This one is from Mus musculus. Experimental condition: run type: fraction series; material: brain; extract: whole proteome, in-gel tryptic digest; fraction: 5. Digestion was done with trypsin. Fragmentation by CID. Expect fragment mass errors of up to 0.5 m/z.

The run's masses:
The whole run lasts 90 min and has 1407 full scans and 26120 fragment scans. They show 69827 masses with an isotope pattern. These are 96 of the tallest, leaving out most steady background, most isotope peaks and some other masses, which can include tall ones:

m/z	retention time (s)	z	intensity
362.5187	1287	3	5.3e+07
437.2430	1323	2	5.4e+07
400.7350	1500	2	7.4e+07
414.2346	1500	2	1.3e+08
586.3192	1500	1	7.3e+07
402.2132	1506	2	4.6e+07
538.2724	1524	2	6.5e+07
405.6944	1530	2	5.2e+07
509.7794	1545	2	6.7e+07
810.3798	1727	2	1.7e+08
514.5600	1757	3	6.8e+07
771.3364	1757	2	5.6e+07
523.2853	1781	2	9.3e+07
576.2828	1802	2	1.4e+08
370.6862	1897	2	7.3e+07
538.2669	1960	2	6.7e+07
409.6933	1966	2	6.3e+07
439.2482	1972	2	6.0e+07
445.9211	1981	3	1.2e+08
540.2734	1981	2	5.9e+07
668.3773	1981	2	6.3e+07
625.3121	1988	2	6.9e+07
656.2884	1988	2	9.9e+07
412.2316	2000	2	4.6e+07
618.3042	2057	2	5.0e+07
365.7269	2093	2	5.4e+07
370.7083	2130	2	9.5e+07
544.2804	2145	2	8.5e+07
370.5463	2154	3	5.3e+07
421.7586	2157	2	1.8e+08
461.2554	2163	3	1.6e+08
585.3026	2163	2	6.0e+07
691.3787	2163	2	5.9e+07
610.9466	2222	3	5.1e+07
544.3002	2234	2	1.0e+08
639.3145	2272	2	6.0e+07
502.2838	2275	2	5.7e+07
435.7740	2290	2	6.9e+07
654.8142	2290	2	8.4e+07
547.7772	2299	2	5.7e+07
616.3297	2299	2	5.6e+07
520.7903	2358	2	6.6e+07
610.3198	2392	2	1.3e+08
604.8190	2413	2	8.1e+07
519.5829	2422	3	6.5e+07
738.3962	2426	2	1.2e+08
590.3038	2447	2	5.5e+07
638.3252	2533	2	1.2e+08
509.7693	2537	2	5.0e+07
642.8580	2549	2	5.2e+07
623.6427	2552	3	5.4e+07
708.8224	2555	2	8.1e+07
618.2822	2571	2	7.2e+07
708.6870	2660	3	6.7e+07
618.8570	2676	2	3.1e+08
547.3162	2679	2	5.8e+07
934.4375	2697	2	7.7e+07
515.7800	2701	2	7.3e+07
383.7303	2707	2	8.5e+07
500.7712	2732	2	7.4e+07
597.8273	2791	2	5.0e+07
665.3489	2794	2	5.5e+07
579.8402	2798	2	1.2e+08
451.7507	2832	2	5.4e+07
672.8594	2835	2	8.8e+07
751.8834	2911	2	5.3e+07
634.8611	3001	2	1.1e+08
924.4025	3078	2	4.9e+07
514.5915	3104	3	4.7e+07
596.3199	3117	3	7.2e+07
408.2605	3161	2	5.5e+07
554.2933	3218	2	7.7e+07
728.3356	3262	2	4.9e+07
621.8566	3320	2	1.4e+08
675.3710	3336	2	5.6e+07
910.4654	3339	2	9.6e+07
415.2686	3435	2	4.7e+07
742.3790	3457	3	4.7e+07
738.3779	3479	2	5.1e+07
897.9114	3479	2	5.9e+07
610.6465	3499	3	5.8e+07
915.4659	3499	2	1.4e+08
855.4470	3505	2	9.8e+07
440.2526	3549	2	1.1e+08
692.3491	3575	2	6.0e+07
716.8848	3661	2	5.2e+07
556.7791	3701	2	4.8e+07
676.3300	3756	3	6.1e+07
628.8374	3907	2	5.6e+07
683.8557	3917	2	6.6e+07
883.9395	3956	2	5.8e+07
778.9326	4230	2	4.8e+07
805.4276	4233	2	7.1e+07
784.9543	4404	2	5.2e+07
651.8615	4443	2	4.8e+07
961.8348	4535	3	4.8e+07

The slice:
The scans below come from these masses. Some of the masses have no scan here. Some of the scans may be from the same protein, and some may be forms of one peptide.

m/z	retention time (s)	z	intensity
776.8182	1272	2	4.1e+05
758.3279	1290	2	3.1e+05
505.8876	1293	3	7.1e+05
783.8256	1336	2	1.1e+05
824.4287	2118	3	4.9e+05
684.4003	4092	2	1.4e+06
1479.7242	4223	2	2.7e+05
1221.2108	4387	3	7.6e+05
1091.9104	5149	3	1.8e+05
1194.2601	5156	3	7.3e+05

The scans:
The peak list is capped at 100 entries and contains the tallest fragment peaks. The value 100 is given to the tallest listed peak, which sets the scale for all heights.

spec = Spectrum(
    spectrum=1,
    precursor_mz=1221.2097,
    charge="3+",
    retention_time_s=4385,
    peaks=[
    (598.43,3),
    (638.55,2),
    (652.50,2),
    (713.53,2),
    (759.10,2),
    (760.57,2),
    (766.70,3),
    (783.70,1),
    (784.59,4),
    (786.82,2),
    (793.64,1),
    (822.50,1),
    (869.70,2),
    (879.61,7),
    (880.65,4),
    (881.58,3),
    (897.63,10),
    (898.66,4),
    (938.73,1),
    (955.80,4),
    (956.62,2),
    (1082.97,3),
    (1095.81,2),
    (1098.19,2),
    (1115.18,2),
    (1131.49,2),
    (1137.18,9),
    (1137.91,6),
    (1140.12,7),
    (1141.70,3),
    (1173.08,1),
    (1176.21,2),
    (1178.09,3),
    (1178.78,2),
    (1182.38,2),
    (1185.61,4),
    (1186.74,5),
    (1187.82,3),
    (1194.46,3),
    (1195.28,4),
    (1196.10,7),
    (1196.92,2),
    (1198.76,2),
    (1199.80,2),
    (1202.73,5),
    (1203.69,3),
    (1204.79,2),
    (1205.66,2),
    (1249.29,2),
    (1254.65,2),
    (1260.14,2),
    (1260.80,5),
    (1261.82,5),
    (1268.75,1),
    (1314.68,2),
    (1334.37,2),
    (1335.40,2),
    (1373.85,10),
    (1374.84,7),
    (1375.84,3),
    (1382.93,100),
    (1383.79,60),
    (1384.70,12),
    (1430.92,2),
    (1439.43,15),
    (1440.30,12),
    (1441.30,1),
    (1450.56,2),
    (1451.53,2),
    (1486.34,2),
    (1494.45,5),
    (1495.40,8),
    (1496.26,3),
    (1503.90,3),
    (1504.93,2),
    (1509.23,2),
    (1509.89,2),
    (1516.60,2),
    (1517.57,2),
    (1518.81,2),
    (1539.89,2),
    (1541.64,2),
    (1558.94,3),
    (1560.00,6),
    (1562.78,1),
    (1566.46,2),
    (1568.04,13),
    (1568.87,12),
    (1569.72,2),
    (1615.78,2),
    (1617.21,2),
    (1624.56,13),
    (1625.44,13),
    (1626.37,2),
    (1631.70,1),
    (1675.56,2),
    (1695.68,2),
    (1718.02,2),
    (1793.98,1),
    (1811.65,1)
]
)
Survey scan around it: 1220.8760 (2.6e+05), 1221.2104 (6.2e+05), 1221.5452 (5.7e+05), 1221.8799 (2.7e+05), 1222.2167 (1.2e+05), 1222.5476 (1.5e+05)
Suggested sequence: LGGSVLEQIPFLQ(deam)NC(cam)EDEDSDEDDELDSVQHK (0.95)
Protein: Striatin-4 (Strn4, P58404)
Assigned peaks: 598.43 y5, 1185.61 y10, 1314.68 y11, 1516.60 y13, 1082.97 y18²⁺, 1382.93 y23²⁺, 1439.43 y24²⁺, 1503.90 y25²⁺, 1568.04 y26²⁺, 1624.56 y27²⁺, 784.59 b8, 897.63 b9, 1141.70 b11, 1254.65 b12, 898.66 b9 13C, 1517.57 y13 13C

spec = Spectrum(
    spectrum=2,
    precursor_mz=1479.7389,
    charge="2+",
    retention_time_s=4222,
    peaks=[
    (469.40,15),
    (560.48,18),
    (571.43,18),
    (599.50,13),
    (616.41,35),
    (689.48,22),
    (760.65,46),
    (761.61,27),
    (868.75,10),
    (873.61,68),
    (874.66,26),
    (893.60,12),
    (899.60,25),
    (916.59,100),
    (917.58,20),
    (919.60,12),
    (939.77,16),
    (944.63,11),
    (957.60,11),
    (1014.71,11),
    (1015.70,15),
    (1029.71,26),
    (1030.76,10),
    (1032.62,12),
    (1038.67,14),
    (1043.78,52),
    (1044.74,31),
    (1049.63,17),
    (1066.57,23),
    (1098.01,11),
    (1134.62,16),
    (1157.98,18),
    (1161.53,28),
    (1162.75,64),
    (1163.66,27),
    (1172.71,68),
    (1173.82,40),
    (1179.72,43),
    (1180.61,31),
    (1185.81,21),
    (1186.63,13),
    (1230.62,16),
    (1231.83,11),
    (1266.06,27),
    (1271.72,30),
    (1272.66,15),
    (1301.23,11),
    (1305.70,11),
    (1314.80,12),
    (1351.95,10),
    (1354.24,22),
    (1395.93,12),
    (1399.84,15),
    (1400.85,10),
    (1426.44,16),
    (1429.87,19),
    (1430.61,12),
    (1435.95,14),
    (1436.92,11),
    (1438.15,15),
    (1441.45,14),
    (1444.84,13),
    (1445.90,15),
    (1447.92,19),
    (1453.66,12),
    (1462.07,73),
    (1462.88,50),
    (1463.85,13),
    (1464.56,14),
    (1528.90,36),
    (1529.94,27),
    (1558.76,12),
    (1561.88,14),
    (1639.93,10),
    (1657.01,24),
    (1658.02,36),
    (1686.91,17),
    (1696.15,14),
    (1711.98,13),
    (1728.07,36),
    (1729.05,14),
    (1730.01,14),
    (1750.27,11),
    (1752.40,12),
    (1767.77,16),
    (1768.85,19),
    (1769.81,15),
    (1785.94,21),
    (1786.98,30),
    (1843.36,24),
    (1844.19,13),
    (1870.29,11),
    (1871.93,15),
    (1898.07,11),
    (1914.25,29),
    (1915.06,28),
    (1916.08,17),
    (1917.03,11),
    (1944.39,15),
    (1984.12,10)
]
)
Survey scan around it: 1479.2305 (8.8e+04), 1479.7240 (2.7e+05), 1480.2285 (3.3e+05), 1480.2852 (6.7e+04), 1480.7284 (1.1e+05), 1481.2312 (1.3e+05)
Suggested sequence: ALQDQVSSQSADAQEQVEGLLAENSALR via the M+1 peak (0.98)
Protein: GRIP1 associated protein 1 (Gripap1, A2AEW8)
Assigned peaks: 560.48 y5, 689.48 y6, 760.65 y7, 873.61 y8, 1043.78 y10, 1172.71 y11, 1271.72 y12, 1399.84 y13, 1528.90 y14, 1657.01 y15, 1728.07 y16, 1914.25 y18, 1266.06 y24²⁺, 957.60 b9, 1230.62 b12, 1429.87 b14, 1558.76 b15, 1686.91 b16, 1785.94 b17, 1984.12 y19-NH3, 1898.07 b18-NH3, 761.61 y7 13C, 874.66 y8 13C, 1173.82 y11 13C, 1272.66 y12 13C, 1400.85 y13 13C, 1529.94 y14 13C, 1729.05 y16 13C

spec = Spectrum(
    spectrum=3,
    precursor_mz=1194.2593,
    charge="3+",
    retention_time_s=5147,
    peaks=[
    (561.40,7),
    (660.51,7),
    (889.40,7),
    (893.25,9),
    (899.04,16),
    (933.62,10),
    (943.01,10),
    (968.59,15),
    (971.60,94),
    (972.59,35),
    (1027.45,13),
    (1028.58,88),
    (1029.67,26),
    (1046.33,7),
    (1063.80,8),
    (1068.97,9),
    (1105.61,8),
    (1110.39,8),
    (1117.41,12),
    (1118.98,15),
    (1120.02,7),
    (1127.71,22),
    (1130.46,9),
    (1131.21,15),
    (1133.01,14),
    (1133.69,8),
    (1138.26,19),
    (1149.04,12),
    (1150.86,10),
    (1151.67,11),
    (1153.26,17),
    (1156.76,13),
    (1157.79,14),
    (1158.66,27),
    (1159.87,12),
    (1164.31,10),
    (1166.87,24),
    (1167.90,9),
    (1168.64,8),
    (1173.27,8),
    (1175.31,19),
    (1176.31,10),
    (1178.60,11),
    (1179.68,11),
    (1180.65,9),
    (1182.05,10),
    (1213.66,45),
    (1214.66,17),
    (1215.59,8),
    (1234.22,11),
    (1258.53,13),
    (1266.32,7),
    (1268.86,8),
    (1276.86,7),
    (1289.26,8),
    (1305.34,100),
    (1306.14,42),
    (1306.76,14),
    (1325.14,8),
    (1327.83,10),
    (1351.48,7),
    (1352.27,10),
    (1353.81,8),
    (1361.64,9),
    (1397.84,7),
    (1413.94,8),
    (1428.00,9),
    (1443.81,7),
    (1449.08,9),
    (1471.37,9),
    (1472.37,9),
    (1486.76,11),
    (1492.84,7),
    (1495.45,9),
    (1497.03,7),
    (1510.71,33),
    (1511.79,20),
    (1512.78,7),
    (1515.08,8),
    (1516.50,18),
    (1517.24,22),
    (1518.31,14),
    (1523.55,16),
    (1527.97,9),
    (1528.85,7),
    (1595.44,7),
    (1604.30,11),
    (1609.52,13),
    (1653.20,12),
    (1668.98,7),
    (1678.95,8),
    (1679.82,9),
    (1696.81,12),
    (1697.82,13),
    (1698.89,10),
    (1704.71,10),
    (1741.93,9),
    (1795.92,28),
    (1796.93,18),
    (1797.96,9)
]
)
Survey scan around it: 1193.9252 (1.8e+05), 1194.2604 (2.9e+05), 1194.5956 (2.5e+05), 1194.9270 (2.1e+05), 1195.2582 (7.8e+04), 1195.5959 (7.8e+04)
Suggested sequence: YSIGGLSPNSEYEIWVSAVN(deam)SIGQGPPSESVVTR (0.55); YSIGGLSPNSEYEIWVSAVNSIGQGPPSESVVTR via the M+1 peak (0.30); YSIGGLSPNSEYEIWVSAVNSIGQ(deam)GPPSESVVTR (0.10)
Protein: Receptor-type tyrosine-protein phosphatase S (Ptprs, B0V2N1)
Assigned peaks, assuming the first: 561.40 y5, 971.60 y9, 1028.58 y10, 1156.76 y11, 1213.66 y12, 1413.94 y14, 943.01 y19²⁺, 1609.52 y31²⁺, 889.40 b9, 1105.61 b11, 1397.84 b13, 1696.81 b15, 1795.92 b16, 1305.34 b25²⁺, 660.51 b7-H2O, 1492.84 b14-H2O, 1678.95 b15-H2O, 1679.82 b15-NH3, 968.59 b18-H2O²⁺, 1510.71 b14 or b29²⁺, 972.59 y9 13C, 1029.67 y10 13C, 1214.66 y12 13C, 1697.82 b15 13C, 1796.93 b16 13C

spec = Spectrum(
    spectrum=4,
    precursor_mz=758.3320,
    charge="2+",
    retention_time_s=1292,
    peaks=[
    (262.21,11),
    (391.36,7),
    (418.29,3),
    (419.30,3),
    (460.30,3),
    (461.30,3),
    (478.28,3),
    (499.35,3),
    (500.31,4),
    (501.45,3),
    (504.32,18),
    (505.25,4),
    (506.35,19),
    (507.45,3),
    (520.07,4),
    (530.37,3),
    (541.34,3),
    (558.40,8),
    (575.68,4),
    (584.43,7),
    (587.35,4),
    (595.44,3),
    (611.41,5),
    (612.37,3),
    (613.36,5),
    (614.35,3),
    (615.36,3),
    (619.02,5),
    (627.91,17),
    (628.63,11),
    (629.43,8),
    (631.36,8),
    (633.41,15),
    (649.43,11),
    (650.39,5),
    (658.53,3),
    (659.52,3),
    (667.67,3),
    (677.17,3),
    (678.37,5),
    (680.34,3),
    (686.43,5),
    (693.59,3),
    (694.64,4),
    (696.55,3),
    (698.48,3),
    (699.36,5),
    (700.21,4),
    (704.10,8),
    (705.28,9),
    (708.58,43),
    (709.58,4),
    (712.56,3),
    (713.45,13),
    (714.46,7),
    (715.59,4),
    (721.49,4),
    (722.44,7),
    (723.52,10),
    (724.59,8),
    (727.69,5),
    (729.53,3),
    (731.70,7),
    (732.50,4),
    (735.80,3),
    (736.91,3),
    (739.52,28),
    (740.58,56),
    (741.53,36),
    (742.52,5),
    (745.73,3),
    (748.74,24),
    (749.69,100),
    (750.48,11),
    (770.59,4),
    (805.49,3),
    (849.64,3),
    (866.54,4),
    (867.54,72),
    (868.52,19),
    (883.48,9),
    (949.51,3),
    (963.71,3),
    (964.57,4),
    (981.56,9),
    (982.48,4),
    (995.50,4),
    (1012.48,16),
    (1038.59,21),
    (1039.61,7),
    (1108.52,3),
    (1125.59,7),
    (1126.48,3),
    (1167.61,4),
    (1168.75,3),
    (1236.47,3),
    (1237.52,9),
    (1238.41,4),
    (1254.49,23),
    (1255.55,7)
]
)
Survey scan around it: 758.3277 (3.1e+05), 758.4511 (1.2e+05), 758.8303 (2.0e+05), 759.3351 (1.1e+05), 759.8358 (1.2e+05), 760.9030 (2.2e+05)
Suggested sequence: C(cam)TSEGNPHELESR (0.99)
Protein: Striatin-4 (Strn4, P58404)
Assigned peaks: 391.36 y3, 504.32 y4, 633.41 y5, 867.54 y7, 981.56 y8, 1038.59 y9, 1167.61 y10, 478.28 b4, 649.43 b6, 883.48 b8, 1012.48 b9, 1125.59 b10, 1254.49 b11, 615.36 y5-H2O, 964.57 y8-NH3, 460.30 b4-H2O, 631.36 b6-H2O, 995.50 b9-NH3, 1108.52 b10-NH3, 1237.52 b11-NH3, 262.21 b2 or y2, 627.91 y11²⁺ or b11²⁺, 749.69 p-H2O²⁺, 505.25 y4 13C, 650.39 b6 13C, 868.52 y7 13C, 982.48 y8 13C, 1039.61 y9 13C, 1126.48 b10 13C, 1168.75 y10 13C, 1238.41 b11-NH3 13C, 1255.55 b11 13C

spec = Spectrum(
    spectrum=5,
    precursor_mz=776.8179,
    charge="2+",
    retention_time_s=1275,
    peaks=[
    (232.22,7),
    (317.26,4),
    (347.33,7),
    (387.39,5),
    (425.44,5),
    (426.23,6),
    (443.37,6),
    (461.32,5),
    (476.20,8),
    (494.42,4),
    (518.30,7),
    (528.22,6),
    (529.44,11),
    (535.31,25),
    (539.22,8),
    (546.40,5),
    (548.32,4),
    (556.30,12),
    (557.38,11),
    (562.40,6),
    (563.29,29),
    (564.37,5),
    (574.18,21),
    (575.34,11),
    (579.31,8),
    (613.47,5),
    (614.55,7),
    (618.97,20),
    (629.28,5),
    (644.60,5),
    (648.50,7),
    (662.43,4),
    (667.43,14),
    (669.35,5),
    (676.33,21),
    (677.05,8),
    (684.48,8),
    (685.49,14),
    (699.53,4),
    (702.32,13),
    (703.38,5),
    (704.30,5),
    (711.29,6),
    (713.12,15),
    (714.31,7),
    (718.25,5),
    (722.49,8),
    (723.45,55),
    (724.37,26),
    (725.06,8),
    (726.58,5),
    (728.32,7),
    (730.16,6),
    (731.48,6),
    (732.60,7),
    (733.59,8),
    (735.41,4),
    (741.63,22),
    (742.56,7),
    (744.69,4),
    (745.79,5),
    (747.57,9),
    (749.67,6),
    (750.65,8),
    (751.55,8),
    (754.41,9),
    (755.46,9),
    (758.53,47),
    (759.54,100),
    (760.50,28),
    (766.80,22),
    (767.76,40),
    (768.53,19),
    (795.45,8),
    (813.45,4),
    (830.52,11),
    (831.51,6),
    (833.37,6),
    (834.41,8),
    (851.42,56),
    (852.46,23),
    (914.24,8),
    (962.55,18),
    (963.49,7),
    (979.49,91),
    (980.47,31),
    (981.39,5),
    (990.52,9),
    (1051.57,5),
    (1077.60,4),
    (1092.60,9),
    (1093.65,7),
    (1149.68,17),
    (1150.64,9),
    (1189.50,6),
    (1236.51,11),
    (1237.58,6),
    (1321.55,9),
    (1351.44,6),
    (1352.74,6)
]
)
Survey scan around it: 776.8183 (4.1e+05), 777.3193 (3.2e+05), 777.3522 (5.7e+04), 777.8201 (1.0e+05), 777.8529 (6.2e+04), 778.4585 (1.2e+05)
Suggested sequence: SNDSGIQQC(cam)SEDGR (0.99)
Protein: Arf-GAP with coiled-coil, ANK repeat and PH domain-containing protein 2 (Acap2, Q6ZQK5)
Assigned peaks: 232.22 y2, 347.33 y3, 476.20 y4, 563.29 y5, 723.45 y6, 851.42 y7, 979.49 y8, 1092.60 y9, 1149.68 y10, 1236.51 y11, 618.97 y11²⁺, 676.33 y12²⁺, 733.59 y13²⁺, 317.26 b3, 461.32 b5, 574.18 b6, 702.32 b7, 830.52 b8, 990.52 b9, 1077.60 b10, 1321.55 b12, 833.37 y7-H2O, 834.41 y7-NH3, 443.37 b5-H2O, 556.30 b6-H2O, 684.48 b7-H2O, 685.49 b7-NH3, 813.45 b8-NH3, 1189.50 b11-NH3, 962.55 a9 or y8-NH3, 767.76 p-H2O²⁺, 564.37 y5 13C, 575.34 b6 13C, 703.38 b7 13C, 724.37 y6 13C, 831.51 b8 13C, 852.46 y7 13C, 980.47 y8 13C, 1093.65 y9 13C, 1150.64 y10 13C, 1237.58 y11 13C

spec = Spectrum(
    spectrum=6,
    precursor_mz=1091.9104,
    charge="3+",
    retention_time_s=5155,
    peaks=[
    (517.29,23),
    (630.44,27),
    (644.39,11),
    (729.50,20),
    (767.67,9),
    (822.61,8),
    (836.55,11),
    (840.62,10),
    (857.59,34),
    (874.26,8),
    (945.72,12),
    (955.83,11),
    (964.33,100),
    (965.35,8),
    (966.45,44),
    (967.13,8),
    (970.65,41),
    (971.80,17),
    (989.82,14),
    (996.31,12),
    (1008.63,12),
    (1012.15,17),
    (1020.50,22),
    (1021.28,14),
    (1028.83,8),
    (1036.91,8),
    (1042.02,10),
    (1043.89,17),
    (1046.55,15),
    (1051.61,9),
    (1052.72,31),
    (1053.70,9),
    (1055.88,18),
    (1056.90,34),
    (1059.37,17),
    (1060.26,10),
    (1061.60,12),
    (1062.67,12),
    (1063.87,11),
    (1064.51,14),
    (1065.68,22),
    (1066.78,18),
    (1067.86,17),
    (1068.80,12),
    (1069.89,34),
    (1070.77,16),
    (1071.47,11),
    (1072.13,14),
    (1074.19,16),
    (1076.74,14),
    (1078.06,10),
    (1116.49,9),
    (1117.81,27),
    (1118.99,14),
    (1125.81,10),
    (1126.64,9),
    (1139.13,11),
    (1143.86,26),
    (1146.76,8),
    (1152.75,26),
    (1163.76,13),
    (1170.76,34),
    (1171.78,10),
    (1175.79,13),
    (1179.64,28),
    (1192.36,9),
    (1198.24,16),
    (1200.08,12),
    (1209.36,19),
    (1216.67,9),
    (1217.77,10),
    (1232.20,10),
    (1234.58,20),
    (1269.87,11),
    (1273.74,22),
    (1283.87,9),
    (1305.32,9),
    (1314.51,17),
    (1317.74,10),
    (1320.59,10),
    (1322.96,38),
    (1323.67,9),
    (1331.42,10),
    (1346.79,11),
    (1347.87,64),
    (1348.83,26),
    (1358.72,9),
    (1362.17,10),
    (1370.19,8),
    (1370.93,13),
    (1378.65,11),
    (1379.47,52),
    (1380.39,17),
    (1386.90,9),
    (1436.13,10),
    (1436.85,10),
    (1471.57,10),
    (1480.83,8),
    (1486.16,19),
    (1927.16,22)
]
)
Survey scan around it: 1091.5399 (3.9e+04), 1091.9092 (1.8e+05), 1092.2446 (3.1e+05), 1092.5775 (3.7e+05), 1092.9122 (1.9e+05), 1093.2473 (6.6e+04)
Suggested sequence: VLDLHENQLTALPDDMGQLTVLQVLNVER (0.99)
Protein: E3 ubiquitin-protein ligase LRSAM1 (Lrsam1, Q80ZI6)
Assigned peaks: 517.29 y4, 630.44 y5, 729.50 y6, 857.59 y7, 970.65 y8, 1069.89 y9, 1170.76 y10, 1283.87 y11, 1927.16 y17, 964.33 y17²⁺, 1347.87 b12, 996.31 b18²⁺, 1052.72 b19²⁺, 1209.36 b22²⁺, 1322.96 b24²⁺, 1379.47 b25²⁺, 1486.16 b27²⁺, 1216.67 b11-H2O, 1152.75 b21²⁺ or y10-H2O, 971.80 y8 13C, 1070.77 y9 13C, 1171.78 y10 13C

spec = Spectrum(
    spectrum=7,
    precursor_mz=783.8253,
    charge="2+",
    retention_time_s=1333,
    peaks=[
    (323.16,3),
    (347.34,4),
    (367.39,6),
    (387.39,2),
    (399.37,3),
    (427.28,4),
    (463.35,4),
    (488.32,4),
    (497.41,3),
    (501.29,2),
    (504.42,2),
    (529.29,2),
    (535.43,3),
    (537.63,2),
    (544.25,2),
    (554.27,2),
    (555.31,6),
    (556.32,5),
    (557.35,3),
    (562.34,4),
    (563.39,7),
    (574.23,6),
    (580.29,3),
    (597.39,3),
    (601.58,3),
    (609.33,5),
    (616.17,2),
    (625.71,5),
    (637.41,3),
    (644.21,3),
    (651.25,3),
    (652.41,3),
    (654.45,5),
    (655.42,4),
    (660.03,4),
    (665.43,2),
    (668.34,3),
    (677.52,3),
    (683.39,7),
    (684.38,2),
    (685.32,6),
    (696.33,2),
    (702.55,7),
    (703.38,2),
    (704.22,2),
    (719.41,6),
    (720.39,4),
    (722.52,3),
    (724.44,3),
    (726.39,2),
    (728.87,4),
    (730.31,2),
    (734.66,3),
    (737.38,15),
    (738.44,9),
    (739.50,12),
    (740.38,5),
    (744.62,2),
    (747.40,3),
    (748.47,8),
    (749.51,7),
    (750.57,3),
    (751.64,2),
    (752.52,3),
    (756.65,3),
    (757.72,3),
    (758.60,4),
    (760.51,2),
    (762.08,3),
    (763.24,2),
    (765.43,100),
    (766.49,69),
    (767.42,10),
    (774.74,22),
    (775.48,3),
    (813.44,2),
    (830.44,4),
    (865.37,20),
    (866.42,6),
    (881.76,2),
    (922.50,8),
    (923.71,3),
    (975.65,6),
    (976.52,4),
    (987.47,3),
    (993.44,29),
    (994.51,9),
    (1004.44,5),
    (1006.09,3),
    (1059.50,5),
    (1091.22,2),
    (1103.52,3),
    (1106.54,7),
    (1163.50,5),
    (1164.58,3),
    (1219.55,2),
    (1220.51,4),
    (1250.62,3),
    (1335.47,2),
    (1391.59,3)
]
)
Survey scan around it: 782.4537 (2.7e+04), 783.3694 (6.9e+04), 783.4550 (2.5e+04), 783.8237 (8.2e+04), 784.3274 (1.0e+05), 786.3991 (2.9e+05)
Compared with scan 5, the neutral mass is about 14.01 Da heavier. Shared peaks include scan 5's b6, b8, y3 and y5. Moved by the same mass: scan 5's b9 to 1004.44, b12 to 1335.47, y6 to 737.38, y7 to 865.37, y8 to 993.44.
Suggested sequence: SNDSGIQQC(pam)SEDGR (0.90)
Protein: Arf-GAP with coiled-coil, ANK repeat and PH domain-containing protein 2 (Acap2, Q6ZQK5)
Assigned peaks: 347.34 y3, 563.39 y5, 737.38 y6, 865.37 y7, 993.44 y8, 1106.54 y9, 1163.50 y10, 1250.62 y11, 574.23 b6, 830.44 b8, 1004.44 b9, 1220.51 b11, 1335.47 b12, 685.32 b7-NH3, 813.44 b8-NH3, 987.47 b9-NH3, 774.74 p-H2O²⁺, 738.44 y6 13C, 866.42 y7 13C, 994.51 y8 13C, 1164.58 y10 13C

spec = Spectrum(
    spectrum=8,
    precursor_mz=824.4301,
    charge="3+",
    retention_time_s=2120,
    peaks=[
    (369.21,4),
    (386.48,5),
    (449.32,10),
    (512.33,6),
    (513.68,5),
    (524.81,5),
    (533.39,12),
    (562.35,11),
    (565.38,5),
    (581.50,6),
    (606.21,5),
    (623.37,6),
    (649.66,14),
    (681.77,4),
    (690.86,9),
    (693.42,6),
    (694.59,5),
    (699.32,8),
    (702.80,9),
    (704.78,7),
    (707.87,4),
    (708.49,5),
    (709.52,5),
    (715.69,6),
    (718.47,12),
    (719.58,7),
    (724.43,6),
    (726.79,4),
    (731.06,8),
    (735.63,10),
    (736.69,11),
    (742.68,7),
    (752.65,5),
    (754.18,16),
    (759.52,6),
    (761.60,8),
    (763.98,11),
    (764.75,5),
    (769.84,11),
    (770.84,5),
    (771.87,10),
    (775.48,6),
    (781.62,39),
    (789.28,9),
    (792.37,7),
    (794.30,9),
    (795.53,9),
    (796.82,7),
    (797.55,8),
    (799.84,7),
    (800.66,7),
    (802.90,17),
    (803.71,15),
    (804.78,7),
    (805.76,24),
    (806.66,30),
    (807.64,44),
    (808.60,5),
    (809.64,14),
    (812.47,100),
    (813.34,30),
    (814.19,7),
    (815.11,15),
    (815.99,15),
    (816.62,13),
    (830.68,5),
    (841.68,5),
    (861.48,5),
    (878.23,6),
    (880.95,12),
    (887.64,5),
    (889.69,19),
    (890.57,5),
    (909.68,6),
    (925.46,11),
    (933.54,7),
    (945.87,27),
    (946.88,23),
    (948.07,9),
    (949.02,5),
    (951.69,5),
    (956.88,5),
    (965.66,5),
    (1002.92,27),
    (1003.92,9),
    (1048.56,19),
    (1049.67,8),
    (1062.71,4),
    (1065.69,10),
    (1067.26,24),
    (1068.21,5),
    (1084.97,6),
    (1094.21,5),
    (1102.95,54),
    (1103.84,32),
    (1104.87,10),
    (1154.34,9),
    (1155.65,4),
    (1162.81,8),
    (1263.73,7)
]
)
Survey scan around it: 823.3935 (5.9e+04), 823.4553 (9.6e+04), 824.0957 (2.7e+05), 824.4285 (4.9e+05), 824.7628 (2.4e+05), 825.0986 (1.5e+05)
Suggested sequence: EHAELLQQSHSHKDEILQTVK via the M+1 peak (0.85); EHAELLQQSHSHKDEILQ(deam)TVK (0.05)
Protein: E3 ubiquitin-protein ligase LRSAM1 (Lrsam1, Q80ZI6)
Assigned peaks, assuming the first: 649.66 y11²⁺, 761.60 y13²⁺, 889.69 y15²⁺, 1002.92 y17²⁺, 1067.26 y18²⁺, 1102.95 y19²⁺, 735.63 y19³⁺, 693.42 b6, 699.32 b12²⁺, 1062.71 b18²⁺, 562.35 b5-H2O

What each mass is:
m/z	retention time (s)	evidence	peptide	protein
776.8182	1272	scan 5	SNDSGIQQC(cam)SEDGR	Acap2
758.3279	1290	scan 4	C(cam)TSEGNPHELESR	Strn4
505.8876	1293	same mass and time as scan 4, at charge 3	C(cam)TSEGNPHELESR	Strn4
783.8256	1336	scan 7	SNDSGIQQC(pam)SEDGR	Acap2
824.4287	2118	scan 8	EHAELLQQSHSHKDEILQTVK via the M+1 peak	Lrsam1
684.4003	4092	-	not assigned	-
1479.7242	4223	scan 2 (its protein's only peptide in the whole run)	ALQDQVSSQSADAQEQVEGLLAENSALR via the M+1 peak	Gripap1 (rests on one peptide)
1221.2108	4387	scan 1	LGGSVLEQIPFLQ(deam)NC(cam)EDEDSDEDDELDSVQHK	Strn4
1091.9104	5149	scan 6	VLDLHENQLTALPDDMGQLTVLQVLNVER	Lrsam1
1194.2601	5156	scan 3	YSIGGLSPNSEYEIWVSAVN(deam)SIGQGPPSESVVTR (modification uncertain)	Ptprs

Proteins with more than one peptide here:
- Scans 1 and 4: 2 peptides of Striatin-4 (Strn4, P58404). These scans cover residues 257-288 and 337-349 of its 760 residues.
- Scans 6 and 8: 2 peptides of E3 ubiquitin-protein ligase LRSAM1 (Lrsam1, Q80ZI6). These scans cover residues 85-113 and 280-300 of its 727 residues.